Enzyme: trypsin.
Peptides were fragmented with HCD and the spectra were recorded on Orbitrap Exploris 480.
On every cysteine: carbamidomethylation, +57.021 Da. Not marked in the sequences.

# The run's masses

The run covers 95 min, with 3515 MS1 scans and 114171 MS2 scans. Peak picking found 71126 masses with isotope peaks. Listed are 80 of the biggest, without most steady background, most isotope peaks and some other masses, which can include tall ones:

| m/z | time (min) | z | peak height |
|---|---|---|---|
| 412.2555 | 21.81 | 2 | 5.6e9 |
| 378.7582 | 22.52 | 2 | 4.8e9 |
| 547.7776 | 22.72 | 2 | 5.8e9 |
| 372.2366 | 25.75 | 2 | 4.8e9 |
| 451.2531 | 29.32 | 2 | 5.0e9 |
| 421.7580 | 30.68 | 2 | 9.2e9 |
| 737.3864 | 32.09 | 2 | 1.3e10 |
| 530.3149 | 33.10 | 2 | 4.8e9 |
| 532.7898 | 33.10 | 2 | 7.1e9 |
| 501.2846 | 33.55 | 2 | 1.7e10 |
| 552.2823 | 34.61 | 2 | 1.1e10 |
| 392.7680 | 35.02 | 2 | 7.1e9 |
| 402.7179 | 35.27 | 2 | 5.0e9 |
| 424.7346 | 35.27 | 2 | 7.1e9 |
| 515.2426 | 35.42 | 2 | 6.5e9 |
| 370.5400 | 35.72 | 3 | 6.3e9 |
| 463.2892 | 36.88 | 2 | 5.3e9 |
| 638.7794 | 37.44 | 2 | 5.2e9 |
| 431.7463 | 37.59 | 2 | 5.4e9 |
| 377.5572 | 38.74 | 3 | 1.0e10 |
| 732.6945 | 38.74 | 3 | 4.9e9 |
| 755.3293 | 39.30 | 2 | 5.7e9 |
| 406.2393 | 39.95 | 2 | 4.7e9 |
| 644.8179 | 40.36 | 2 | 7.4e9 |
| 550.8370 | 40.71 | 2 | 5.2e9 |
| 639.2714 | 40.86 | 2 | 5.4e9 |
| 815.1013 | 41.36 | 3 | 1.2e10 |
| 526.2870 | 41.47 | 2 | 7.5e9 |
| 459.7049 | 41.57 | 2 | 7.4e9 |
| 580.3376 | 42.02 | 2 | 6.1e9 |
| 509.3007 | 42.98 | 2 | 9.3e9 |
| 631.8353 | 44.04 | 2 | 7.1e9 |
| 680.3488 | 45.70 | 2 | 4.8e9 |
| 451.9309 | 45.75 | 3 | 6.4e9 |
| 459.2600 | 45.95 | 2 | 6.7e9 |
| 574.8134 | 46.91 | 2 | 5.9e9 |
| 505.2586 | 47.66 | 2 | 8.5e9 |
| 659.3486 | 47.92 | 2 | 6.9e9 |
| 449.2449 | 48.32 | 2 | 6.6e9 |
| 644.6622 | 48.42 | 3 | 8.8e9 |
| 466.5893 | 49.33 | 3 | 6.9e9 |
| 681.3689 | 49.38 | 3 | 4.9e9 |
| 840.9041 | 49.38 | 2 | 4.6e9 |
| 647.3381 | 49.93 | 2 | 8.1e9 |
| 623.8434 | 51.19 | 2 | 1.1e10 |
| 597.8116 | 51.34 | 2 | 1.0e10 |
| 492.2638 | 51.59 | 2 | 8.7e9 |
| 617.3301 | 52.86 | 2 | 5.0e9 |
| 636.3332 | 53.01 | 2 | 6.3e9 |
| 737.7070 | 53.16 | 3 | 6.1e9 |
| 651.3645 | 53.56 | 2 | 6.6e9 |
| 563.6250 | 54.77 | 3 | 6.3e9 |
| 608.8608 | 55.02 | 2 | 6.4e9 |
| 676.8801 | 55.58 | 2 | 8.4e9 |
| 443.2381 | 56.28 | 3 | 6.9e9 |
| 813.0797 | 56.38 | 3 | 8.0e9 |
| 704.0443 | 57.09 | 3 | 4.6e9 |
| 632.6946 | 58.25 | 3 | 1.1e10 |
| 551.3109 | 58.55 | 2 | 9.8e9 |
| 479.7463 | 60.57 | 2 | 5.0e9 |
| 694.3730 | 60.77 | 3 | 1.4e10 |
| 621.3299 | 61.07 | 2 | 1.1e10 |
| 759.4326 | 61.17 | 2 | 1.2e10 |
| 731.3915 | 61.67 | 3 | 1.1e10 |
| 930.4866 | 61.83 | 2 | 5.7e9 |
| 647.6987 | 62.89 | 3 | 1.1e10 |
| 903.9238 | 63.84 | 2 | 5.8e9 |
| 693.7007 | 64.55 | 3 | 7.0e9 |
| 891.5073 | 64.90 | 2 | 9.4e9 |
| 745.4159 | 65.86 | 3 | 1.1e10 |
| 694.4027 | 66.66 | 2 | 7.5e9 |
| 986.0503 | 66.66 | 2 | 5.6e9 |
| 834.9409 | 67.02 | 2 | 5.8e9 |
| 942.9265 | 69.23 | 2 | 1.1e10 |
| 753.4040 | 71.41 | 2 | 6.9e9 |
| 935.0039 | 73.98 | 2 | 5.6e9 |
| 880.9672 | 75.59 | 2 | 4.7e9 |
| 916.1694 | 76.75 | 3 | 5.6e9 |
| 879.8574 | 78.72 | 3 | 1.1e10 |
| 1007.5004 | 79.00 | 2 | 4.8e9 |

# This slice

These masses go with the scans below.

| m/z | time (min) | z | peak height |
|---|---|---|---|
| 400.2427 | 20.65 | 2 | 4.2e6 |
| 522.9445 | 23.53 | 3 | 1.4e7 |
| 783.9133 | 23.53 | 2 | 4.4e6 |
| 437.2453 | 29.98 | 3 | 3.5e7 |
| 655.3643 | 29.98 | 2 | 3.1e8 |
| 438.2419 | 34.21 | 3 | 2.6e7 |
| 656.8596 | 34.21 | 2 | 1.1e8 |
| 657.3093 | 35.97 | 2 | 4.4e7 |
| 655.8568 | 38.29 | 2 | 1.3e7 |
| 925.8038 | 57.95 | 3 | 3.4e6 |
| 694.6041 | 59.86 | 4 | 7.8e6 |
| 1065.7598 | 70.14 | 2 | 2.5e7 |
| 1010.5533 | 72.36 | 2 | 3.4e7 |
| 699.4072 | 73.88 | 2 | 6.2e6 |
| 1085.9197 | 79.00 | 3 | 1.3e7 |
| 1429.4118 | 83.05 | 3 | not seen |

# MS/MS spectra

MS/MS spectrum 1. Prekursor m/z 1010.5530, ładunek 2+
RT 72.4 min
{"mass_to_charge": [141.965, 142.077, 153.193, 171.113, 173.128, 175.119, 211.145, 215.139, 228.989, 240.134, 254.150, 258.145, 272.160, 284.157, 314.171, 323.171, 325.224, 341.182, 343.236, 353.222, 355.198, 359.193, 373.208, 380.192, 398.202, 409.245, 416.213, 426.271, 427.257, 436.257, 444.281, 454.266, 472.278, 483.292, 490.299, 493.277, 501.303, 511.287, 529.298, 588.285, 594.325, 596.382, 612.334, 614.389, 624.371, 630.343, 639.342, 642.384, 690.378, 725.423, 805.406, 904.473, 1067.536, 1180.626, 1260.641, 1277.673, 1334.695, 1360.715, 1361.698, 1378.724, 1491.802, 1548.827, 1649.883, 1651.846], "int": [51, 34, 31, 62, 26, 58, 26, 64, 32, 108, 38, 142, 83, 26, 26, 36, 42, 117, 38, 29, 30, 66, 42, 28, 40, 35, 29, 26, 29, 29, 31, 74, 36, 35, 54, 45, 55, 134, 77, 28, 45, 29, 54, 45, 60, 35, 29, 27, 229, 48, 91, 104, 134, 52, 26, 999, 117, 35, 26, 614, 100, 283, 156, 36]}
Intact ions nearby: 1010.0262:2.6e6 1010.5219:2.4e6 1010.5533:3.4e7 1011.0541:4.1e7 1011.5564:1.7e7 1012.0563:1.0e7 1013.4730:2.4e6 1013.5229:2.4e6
Interpreted peaks:
1378.724  y11
511.287  b5-H2O
1491.802  y12
529.298  b5
359.193  int GSTL
624.371  b6-H2O
175.119  y1
501.303  a5
490.299  b9-H2O^2
614.389  a6
398.202  b4-H2O
1360.715  y11-H2O
416.213  b4
642.384  b6
1361.698  y11-NH3
Proposed sequence: K(+42.01)GSTLLLELLKDYDVDR [toss-up, 50%]; else (+42.01)-KGSTLLLELLKDYDVDR [long shot, 25%]
Localization is not certain.

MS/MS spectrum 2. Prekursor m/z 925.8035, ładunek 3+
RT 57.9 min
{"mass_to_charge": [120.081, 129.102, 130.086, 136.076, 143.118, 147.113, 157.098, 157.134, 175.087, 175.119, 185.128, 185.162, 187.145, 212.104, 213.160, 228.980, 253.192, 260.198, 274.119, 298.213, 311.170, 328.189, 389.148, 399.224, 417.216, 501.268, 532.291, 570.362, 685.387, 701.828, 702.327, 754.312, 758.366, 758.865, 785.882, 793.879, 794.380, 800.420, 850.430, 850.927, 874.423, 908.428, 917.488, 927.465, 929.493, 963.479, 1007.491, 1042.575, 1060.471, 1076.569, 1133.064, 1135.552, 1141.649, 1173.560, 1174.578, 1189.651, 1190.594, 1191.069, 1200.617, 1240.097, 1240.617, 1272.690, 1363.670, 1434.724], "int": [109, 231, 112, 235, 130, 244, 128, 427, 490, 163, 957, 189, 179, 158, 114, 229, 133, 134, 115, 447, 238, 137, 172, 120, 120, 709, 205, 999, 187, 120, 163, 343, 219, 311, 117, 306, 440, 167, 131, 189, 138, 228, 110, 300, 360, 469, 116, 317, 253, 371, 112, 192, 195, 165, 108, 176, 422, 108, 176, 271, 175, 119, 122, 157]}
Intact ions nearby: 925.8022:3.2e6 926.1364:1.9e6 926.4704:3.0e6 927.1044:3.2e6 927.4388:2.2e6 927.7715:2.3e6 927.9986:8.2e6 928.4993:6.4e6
Interpreted peaks:
570.362  y5
185.128  b2
963.479  y8
298.213  b3
794.380  b16^2 iso1
157.134  a2
1076.569  y9
758.865  b15^2 iso1
793.879  b16^2
147.113  y1
311.170  int PNV
136.076  imm Y
129.102  y1-H2O
758.366  b15^2
850.927  y16-H2O^2
685.387  y6
1189.651  y10
800.420  y7
328.189  int IVD
260.198  y2
850.430  b17^2
399.224  int AIVD
130.086  y1-NH3
Proposed sequence: IAIVDVDGHHGDGTQALLYDDPNVLK [very likely, 90%]

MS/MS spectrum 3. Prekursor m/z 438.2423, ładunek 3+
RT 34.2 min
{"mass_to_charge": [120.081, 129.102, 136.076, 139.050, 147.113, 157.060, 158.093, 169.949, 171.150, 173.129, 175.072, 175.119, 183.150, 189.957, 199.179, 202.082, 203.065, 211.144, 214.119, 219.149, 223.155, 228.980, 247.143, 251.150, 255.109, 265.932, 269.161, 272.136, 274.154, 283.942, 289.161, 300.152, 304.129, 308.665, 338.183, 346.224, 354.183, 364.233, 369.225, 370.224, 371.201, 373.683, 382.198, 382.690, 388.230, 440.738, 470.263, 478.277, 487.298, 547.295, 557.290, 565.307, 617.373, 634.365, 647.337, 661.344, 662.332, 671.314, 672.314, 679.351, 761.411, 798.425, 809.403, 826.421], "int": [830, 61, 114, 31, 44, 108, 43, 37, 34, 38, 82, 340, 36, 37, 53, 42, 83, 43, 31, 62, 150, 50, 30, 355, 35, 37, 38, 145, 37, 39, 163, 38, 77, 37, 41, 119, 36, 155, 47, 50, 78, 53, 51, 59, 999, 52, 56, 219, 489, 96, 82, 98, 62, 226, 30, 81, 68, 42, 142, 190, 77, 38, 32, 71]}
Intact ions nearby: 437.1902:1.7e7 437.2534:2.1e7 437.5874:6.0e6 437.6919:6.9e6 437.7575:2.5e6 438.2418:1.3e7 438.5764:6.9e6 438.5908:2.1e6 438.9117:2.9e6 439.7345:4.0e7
Interpreted peaks:
388.230  y3
120.081  imm F
487.298  y4
251.150  b2
175.119  y1
634.365  y5
478.277  b4
679.351  b6
289.161  y2
364.233  b3
223.155  a2
272.136  y2-NH3
346.224  b3-H2O
565.307  b5
547.295  b5-H2O
661.344  b6-H2O
371.201  y3-NH3
826.421  b7
219.149  int FV-CO
158.093  y1-NH3
202.082  int NS
798.425  a7
274.154  b5-H2O^2
214.119  int VN
247.143  int FV
Proposed sequence: HLLNSNFVVNR [near certain, 99%]

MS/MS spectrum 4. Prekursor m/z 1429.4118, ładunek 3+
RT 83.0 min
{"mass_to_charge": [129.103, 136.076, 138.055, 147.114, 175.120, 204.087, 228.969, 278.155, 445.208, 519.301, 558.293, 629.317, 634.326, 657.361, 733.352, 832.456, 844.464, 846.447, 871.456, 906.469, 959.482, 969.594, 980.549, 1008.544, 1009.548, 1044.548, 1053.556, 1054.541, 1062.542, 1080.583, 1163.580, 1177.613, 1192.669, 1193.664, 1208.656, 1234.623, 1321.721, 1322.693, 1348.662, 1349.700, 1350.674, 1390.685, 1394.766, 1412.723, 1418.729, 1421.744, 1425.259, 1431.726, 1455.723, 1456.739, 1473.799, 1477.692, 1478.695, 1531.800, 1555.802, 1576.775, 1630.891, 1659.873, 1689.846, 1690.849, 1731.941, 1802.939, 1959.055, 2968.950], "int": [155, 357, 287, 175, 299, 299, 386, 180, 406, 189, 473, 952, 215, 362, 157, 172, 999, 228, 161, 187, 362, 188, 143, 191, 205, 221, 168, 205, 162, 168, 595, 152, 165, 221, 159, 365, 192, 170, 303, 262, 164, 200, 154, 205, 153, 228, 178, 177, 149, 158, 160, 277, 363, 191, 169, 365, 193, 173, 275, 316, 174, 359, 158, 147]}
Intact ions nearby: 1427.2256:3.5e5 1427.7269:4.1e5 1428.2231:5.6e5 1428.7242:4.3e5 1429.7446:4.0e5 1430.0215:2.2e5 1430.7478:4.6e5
Interpreted peaks:
844.464  y7
1163.580  y10
1234.623  y11
1576.775  y14
1478.695  y13 iso1
959.482  y8
1802.939  y16
136.076  imm Y
1690.849  y15 iso1
1348.662  y12
1477.692  y13
1689.846  y15
1193.664  b12 iso1
634.326  y5
1009.548  b10 iso1
1321.721  b13
1008.544  b10
519.301  y4
906.469  b18^2
278.155  y2
147.114  y1
1555.802  b15
1192.669  b12
129.103  y1-H2O
Proposed sequence: APQVGGKEQLAIEAYANALESLVMILVENAGFDPIDQLMK [very likely, 90%]

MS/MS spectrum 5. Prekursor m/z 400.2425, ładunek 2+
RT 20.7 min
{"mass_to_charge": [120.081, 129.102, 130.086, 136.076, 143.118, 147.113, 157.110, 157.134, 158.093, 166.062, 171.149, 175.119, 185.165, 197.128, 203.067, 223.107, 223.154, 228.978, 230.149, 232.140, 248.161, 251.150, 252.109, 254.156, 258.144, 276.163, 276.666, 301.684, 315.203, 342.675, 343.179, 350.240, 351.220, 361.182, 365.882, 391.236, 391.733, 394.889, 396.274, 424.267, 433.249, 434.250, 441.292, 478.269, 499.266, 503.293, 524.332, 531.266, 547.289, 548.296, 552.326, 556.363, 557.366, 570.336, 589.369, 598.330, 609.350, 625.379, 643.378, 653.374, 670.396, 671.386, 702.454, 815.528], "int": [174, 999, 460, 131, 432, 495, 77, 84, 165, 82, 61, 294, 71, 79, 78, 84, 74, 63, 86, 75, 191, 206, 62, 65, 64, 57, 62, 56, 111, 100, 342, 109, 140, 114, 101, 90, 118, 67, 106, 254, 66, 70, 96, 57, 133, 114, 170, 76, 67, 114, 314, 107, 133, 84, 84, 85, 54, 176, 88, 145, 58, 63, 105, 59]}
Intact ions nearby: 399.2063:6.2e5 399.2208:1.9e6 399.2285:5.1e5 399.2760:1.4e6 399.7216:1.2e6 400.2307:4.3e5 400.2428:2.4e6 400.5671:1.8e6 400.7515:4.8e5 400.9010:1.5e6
Interpreted peaks: -
Proposed sequence: none found

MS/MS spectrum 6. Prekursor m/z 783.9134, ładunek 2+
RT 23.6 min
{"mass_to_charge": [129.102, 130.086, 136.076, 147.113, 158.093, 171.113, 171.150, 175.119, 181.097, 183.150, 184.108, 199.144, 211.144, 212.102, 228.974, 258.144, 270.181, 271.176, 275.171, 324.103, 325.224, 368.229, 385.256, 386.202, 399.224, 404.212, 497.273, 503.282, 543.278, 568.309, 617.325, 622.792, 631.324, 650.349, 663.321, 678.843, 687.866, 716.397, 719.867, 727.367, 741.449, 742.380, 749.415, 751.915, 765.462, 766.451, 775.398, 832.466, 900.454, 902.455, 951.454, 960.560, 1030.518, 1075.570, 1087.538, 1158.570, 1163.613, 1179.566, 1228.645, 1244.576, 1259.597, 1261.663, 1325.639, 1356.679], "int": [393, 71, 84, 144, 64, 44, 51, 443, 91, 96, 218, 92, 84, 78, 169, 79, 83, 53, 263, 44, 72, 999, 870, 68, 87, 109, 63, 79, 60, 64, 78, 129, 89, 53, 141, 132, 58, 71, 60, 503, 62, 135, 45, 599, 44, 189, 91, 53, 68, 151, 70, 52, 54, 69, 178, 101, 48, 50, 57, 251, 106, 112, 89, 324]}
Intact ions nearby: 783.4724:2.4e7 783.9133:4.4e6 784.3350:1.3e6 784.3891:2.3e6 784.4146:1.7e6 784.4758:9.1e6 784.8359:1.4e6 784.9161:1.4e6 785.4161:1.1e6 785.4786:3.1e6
Interpreted peaks:
751.915  precursor-CH4SO^2
129.102  y1-H2O
275.171  y3
147.113  y1
663.321  y12^2
404.212  y4
775.398  precursor-NH3^2
631.324  y12-CH4SO^2
1325.639  y12
503.282  y5
258.144  y3-NH3
130.086  y1-NH3
900.454  b8-NH3
386.202  y4-H2O
543.278  b5
719.867  y13^2
687.866  y13-CH4SO^2
650.349  y6
1163.613  b10
749.415  y7
Proposed sequence: KIGEDKM(+15.99)VFVEGAK [near certain, 99%]

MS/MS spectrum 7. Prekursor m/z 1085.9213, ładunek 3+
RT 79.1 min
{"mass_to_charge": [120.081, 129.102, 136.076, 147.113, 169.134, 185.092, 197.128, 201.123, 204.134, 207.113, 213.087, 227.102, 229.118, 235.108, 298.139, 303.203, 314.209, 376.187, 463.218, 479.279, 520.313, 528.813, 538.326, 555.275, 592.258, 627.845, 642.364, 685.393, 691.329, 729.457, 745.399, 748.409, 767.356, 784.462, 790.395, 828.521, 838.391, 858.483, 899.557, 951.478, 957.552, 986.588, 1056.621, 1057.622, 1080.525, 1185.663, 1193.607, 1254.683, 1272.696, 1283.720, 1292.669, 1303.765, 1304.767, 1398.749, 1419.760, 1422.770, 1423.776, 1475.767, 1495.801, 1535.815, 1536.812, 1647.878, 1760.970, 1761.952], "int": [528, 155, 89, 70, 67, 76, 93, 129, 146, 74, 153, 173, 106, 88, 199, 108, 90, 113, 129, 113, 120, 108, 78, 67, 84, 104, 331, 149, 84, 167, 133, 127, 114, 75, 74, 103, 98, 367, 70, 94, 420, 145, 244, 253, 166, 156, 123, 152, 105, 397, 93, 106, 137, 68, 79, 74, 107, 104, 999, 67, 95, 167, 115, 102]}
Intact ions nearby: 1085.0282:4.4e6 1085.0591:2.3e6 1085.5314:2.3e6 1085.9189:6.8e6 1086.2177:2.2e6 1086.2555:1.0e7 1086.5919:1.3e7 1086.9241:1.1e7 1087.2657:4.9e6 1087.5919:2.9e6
Interpreted peaks:
1495.801  y15
120.081  imm F
957.552  b9
1283.720  y13
858.483  b8
642.364  y13^2
1057.622  y11
1056.621  b10
298.139  int PEA
227.102  int PE
729.457  y7
1647.878  b15
1185.663  b11
129.102  y1-H2O
213.087  int PD
1254.683  b12-H2O
204.134  y2
986.588  y10
745.399  b7
201.123  int VE-CO
463.218  int VESF
748.409  y15^2
520.313  y11-H2O^2
1760.970  b16
376.187  int FLD
479.279  b9^2
528.813  b10^2
303.203  y3
229.118  int VE
1272.696  b12
627.845  b12-H2O^2
828.521  y8
235.108  int SF
1419.760  b13
185.092  int PD-CO
207.113  int SF-CO
147.113  y1
899.557  y9
1398.749  y14
555.275  int PEASAV
Proposed sequence: KNIGNFAIVVESFLDIPDPEASAVALEIVGK [near certain, 99%]

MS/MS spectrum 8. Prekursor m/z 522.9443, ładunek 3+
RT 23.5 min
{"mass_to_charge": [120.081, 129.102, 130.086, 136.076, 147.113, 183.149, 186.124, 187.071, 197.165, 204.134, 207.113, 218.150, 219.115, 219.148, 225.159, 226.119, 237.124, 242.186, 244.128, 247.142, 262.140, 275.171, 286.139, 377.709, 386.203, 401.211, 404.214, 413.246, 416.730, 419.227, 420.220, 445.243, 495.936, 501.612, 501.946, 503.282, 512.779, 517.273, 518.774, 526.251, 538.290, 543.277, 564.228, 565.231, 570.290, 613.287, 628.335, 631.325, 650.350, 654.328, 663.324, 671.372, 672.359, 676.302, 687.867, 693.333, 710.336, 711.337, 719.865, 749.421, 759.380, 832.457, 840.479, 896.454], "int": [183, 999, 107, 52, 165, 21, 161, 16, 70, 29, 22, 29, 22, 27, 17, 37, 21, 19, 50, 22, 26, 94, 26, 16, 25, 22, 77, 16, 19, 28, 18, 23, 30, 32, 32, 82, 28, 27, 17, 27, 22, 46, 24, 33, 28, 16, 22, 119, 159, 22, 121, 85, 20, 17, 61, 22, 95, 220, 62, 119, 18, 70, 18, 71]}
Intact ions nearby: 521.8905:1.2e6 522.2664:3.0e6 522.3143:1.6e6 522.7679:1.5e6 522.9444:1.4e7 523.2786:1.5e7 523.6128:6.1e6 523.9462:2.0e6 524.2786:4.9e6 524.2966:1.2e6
The same neutral mass as scan 6, in a different charge state and at about the same time. Shared peaks include that scan's y1, y3, y4, y5, y6, y7, y12^2 and y13^2.
Interpreted peaks:
129.102  y1-H2O
120.081  imm F
147.113  y1
650.350  y6
663.324  y12^2
749.421  y7
631.325  y12-CH4SO^2
130.086  y1-NH3
275.171  y3
671.372  b6
503.282  y5
404.214  y4
896.454  y8
832.457  y8-CH4SO
719.865  y13^2
687.867  y13-CH4SO^2
543.277  b5
501.946  precursor-CH4SO^3 iso1
501.612  precursor-CH4SO^3
218.150  y2
512.779  y9^2
570.290  y10^2
526.251  b5-NH3
517.273  precursor-NH3^3
286.139  int VEG
386.203  y4-H2O
538.290  y10-CH4SO^2
242.186  b2
225.159  b2-NH3
Proposed sequence: KIGEDKM(+15.99)VFVEGAK [near certain, 99%]

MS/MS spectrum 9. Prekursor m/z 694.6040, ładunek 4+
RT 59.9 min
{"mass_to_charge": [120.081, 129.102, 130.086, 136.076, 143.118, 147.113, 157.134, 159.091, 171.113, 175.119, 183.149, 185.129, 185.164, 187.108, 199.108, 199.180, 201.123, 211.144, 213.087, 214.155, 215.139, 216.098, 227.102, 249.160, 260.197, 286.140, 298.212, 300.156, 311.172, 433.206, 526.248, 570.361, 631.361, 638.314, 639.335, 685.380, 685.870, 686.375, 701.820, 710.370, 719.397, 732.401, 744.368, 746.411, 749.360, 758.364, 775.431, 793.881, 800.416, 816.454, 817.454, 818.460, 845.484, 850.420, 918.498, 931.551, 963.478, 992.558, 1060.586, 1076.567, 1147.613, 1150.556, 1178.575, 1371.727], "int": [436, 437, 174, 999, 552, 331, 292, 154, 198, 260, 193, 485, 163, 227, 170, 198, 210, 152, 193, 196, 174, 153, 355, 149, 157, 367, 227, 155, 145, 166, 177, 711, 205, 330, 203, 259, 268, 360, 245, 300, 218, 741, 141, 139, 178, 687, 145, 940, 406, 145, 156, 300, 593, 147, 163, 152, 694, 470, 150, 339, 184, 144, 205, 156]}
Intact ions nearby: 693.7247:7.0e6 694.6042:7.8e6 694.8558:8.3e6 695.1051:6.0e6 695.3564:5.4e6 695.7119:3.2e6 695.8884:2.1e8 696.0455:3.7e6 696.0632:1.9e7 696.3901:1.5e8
Same neutral mass as scan 2, at another charge, but 2 min later. The peaks in common include scan 2's b16^2, b17^2, y1, y2, y5, y7, y8 and y9.
Interpreted peaks:
136.076  imm Y
793.881  b16^2
570.361  y5
963.478  y8
758.364  b15^2
185.129  b2
129.102  y1-H2O
800.416  y7
686.375  y12-H2O^2 iso1
1076.567  y9
147.113  y1
157.134  a2
685.870  y12-H2O^2
298.212  b3
749.360  b15-H2O^2
130.086  y1-NH3
260.197  y2
1371.727  y12-NH3
850.420  b17^2
311.172  int PNV
Proposed sequence: IAIVDVDGHHGDGTQALLYDDPNVLK [very likely, 90%]

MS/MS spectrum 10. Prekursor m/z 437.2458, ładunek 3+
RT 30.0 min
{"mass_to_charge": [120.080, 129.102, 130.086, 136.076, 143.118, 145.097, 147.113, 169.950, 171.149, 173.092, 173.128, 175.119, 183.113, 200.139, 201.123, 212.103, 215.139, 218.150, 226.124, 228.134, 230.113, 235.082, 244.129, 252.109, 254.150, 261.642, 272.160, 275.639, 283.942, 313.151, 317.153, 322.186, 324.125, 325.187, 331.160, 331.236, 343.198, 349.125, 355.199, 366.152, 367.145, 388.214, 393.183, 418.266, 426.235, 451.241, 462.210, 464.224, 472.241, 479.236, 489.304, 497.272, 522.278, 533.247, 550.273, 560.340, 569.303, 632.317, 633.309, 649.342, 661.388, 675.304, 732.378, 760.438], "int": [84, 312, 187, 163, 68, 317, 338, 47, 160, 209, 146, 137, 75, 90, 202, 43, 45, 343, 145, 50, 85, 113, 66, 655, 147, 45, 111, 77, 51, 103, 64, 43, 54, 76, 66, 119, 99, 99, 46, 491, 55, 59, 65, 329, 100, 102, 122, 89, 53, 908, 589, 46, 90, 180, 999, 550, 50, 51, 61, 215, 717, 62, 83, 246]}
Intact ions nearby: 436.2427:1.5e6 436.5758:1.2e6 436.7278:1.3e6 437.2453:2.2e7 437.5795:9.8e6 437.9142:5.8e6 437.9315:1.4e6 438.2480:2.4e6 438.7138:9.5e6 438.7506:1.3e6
Interpreted peaks:
550.273  b5
479.236  b4
661.388  y7
252.109  b2
489.304  y5
560.340  y6
366.152  b3
218.150  y2
147.113  y1
418.266  y4
145.097  int TA-CO
129.102  y1-H2O
649.342  b6
173.092  int TA
201.123  y2-NH3
130.086  y1-NH3
533.247  b5-NH3
462.210  b4-NH3
331.236  y3
235.082  b2-NH3
272.160  y6-NH3^2
451.241  a4
343.198  int AVTA
349.125  b3-NH3
200.139  y2-H2O
522.278  a5
230.113  int AAS
732.378  b7-H2O
275.639  b5^2
331.160  int TAAS
244.129  int TAA
632.317  b6-NH3
228.134  int NL
212.103  int AAS-H2O
Proposed sequence: NHNLAVTAASLAK [near certain, 99%]

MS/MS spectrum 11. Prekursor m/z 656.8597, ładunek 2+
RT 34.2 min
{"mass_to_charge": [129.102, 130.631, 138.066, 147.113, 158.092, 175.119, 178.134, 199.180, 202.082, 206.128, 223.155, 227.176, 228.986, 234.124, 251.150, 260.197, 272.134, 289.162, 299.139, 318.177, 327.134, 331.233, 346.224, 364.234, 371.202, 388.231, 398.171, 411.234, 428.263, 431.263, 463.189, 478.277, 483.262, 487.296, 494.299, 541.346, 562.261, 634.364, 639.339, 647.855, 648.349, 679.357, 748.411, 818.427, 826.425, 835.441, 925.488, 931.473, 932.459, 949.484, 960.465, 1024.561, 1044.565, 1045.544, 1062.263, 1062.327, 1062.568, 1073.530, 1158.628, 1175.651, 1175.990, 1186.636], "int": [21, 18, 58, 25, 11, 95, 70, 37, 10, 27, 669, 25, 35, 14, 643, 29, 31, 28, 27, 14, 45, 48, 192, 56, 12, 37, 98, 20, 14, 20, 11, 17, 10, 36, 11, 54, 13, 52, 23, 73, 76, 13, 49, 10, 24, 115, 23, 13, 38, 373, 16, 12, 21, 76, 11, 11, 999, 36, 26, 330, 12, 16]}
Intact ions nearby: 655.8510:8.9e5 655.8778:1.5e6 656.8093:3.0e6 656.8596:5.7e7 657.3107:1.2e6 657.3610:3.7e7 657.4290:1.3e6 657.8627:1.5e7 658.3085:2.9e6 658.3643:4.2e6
Same neutral mass as scan 3, at another charge and at about the same time. Recurring here: scan 3's b4, b6, b7, y1, y2, y3, y4 and y5.
Interpreted peaks:
1062.568  y9
223.155  a2
251.150  b2
949.484  y8
1175.651  y10
346.224  b3-H2O
835.441  y7
175.119  y1
648.349  precursor-NH3^2
1045.544  y9-NH3
647.855  precursor-H2O^2
364.234  b3
634.364  y5
748.411  y6
932.459  y8-NH3
388.231  y3
199.180  int LL-CO
487.296  y4
272.134  y2-NH3
289.162  y2
1158.628  y10-NH3
227.176  int LL
826.425  b7
925.488  b8
1044.565  y9-H2O
478.277  b4
679.357  b6
931.473  y8-H2O
371.202  y3-NH3
1024.561  b9
158.092  y1-NH3
202.082  int NS
Proposed sequence: HLLNSNFVVNR [near certain, 99%]

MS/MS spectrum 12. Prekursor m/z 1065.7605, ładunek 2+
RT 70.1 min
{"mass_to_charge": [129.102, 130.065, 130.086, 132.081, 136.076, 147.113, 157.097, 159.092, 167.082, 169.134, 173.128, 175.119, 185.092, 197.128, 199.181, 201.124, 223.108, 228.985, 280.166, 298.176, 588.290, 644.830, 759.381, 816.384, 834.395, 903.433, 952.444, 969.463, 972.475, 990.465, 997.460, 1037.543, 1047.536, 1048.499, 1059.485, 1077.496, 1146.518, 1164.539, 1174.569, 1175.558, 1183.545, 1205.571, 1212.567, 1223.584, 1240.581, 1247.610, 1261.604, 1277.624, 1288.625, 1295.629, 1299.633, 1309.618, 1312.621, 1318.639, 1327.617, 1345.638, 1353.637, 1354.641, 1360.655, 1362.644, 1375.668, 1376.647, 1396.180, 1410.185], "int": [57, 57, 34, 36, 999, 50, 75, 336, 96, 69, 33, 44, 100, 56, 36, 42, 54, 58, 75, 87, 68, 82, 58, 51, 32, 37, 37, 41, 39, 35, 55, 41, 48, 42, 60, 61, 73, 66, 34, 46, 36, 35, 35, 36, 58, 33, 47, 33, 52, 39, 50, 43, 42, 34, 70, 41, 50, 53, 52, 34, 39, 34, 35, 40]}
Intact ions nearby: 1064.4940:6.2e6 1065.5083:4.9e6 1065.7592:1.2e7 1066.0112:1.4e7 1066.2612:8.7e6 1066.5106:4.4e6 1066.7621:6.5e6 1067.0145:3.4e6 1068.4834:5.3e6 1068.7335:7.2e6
Interpreted peaks: -
Proposed sequence: no peptide assigned

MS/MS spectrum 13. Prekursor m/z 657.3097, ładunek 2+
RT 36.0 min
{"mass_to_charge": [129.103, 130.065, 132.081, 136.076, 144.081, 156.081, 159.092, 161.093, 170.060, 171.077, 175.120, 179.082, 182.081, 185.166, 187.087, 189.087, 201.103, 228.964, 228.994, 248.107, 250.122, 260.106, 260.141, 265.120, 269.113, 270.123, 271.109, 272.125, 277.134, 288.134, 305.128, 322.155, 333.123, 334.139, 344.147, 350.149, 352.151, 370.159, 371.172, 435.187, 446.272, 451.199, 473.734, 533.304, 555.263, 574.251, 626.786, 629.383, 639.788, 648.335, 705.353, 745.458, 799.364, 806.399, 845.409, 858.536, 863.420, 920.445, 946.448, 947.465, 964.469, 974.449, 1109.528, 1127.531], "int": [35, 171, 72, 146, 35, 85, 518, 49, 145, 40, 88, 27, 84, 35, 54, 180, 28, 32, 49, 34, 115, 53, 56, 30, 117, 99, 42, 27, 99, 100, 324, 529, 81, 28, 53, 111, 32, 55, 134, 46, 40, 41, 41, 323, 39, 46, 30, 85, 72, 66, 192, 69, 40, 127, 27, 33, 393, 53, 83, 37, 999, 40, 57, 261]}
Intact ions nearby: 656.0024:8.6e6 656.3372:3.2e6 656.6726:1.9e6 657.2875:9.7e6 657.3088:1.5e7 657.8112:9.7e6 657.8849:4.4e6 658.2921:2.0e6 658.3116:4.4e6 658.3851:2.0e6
Interpreted peaks:
964.469  y10
322.155  a2
159.092  imm W
863.420  y9
533.304  y5
1127.531  y11
705.353  y7
136.076  imm Y
806.399  y8
350.149  b2
175.120  y1
648.335  y6
1109.528  y11-H2O
451.199  b3
473.734  y10-H2O^2
446.272  y4
555.263  y11-H2O^2
265.120  int YT
845.409  y9-H2O
Proposed sequence: WYTGTGDSGLTR [near certain, 99%]

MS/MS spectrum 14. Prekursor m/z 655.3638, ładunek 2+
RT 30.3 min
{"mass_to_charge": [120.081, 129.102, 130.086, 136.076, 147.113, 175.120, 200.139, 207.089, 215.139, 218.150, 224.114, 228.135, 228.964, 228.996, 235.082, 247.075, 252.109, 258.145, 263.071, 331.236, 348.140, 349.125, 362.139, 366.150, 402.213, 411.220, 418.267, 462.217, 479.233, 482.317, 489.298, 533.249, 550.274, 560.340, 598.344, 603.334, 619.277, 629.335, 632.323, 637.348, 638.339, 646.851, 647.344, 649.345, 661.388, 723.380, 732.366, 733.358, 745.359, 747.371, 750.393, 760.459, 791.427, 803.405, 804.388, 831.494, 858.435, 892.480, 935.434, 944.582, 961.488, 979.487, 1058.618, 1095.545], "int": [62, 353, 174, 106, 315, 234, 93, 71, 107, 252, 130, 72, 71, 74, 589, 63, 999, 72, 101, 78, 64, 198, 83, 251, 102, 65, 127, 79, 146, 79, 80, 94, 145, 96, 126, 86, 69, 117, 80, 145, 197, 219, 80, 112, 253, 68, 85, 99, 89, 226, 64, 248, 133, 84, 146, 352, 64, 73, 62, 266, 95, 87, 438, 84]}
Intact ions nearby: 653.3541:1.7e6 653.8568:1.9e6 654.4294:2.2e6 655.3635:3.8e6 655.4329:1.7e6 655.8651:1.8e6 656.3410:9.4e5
The same neutral mass as scan 10, at another charge and at about the same time. Recurring here: scan 10's b6, y1, y2, y3, y4, y5, y6 and y7.
Interpreted peaks:
252.109  b2
235.082  b2-NH3
1058.618  y11
129.102  y1-H2O
831.494  y9
147.113  y1
944.582  y10
661.388  y7
218.150  y2
366.150  b3
760.459  y8
646.851  precursor-NH3^2
349.125  b3-NH3
130.086  y1-NH3
479.233  b4
804.388  b8-NH3
550.274  b5
224.114  a2
418.267  y4
598.344  y12^2
649.345  b6
402.213  b8-H2O^2
733.358  b7-NH3
560.340  y6
961.488  b10-H2O
533.249  b5-NH3
200.139  y2-H2O
979.487  b10
732.366  b7-H2O
803.405  b8-H2O
632.323  b6-NH3
489.298  y5
462.217  b4-NH3
331.236  y3
892.480  b9
228.135  int NL
411.220  b8^2
750.393  b7
348.140  b3-H2O
Proposed sequence: NHNLAVTAASLAK [near certain, 99%]

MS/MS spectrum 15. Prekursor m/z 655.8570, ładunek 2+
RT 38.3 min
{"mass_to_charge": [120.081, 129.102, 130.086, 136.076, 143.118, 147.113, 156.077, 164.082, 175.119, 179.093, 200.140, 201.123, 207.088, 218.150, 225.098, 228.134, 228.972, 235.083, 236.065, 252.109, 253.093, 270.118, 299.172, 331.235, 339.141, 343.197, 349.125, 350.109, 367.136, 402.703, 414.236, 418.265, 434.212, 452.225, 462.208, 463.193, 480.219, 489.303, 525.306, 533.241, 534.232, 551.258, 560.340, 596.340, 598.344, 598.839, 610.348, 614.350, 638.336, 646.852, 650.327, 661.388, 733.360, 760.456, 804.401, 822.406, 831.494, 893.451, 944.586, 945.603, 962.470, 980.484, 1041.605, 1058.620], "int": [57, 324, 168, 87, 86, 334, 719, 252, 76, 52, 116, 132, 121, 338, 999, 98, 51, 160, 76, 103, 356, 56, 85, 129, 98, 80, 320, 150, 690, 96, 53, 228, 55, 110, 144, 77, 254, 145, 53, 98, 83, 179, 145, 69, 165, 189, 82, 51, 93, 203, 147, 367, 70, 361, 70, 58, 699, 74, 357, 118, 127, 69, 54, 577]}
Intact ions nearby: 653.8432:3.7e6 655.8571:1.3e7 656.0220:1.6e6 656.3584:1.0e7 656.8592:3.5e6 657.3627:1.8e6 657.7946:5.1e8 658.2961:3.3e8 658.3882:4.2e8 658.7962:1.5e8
Relative to scan 10, this peptide measures about 0.98 Da heavier. Shared peaks include that scan's y1, y2, y3, y4, y5, y6 and y7. Shifted by that mass: that scan's b2 to 253.093, b3 to 367.136, b4 to 480.219, b5 to 551.258, b6 to 650.327.
Interpreted peaks:
225.098  a2
831.494  y9
367.136  b3
1058.620  y11
661.388  y7
760.456  y8
944.586  y10
253.093  b2
218.150  y2
147.113  y1
129.102  y1-H2O
349.125  b3-H2O
480.219  b4
418.265  y4
646.852  precursor-H2O^2
551.258  b5
130.086  y1-NH3
598.344  y12^2
235.083  b2-H2O
350.109  b3-NH3
650.327  b6
489.303  y5
560.340  y6
462.208  b4-H2O
201.123  y2-NH3
331.235  y3
962.470  b10-H2O
200.140  y2-H2O
452.225  a4
252.109  int HN
533.241  b5-H2O
228.134  int NL
339.141  a3
402.703  b8-H2O^2
299.172  int NLA
534.232  b5-NH3
343.197  int AVTA
463.193  b4-NH3
236.065  b2-NH3
893.451  b9
733.360  b7-H2O
804.401  b8-H2O
980.484  b10
822.406  b8
Proposed sequence: N(+0.98)HNLAVTAASLAK [near certain, 99%]

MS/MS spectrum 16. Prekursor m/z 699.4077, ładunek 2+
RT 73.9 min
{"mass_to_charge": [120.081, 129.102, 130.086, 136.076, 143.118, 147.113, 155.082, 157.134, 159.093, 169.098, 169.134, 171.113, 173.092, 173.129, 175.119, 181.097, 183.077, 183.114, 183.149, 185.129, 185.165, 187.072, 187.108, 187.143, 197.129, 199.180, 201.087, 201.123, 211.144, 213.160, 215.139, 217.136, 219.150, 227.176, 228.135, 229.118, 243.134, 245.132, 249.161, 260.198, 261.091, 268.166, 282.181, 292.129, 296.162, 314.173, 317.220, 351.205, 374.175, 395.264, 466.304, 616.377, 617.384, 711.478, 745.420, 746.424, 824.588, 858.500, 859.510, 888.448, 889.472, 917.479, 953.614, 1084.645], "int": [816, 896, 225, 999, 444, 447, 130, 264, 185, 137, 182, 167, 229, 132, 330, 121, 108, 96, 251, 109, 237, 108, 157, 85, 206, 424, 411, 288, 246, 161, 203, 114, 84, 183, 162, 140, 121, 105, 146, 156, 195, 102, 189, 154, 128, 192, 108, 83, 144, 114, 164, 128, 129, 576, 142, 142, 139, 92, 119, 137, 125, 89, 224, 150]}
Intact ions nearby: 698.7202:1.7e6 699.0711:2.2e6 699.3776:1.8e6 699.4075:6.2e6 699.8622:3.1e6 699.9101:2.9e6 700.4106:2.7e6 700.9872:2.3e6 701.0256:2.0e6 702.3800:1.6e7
Interpreted peaks:
129.102  y1-H2O
711.478  y7
147.113  y1
201.087  b2
173.092  a2
130.086  y1-NH3
953.614  y9
314.173  b3
282.181  int IPA
466.304  int PALIA
1084.645  y10
374.175  int LME
296.162  b3-H2O
395.264  int IPAL
183.077  b2-H2O
317.220  y3
Proposed sequence: EALMEIPALIAVK [very likely, 90%]

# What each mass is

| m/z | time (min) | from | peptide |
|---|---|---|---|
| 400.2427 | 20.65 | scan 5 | unassigned |
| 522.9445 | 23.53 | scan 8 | KIGEDKM(+15.99)VFVEGAK |
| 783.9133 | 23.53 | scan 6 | KIGEDKM(+15.99)VFVEGAK |
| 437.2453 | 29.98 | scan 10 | NHNLAVTAASLAK |
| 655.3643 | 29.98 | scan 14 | NHNLAVTAASLAK |
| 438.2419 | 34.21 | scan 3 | HLLNSNFVVNR |
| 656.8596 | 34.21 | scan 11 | HLLNSNFVVNR |
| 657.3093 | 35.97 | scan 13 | WYTGTGDSGLTR |
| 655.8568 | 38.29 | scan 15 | N(+0.98)HNLAVTAASLAK |
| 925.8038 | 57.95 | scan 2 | IAIVDVDGHHGDGTQALLYDDPNVLK |
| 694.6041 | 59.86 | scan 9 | IAIVDVDGHHGDGTQALLYDDPNVLK |
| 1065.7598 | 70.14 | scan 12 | unassigned |
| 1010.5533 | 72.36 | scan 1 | K(+42.01)GSTLLLELLKDYDVDR (only a guess) |
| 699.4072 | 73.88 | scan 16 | EALMEIPALIAVK |
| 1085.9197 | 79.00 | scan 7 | KNIGNFAIVVESFLDIPDPEASAVALEIVGK |
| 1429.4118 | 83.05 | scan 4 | APQVGGKEQLAIEAYANALESLVMILVENAGFDPIDQLMK |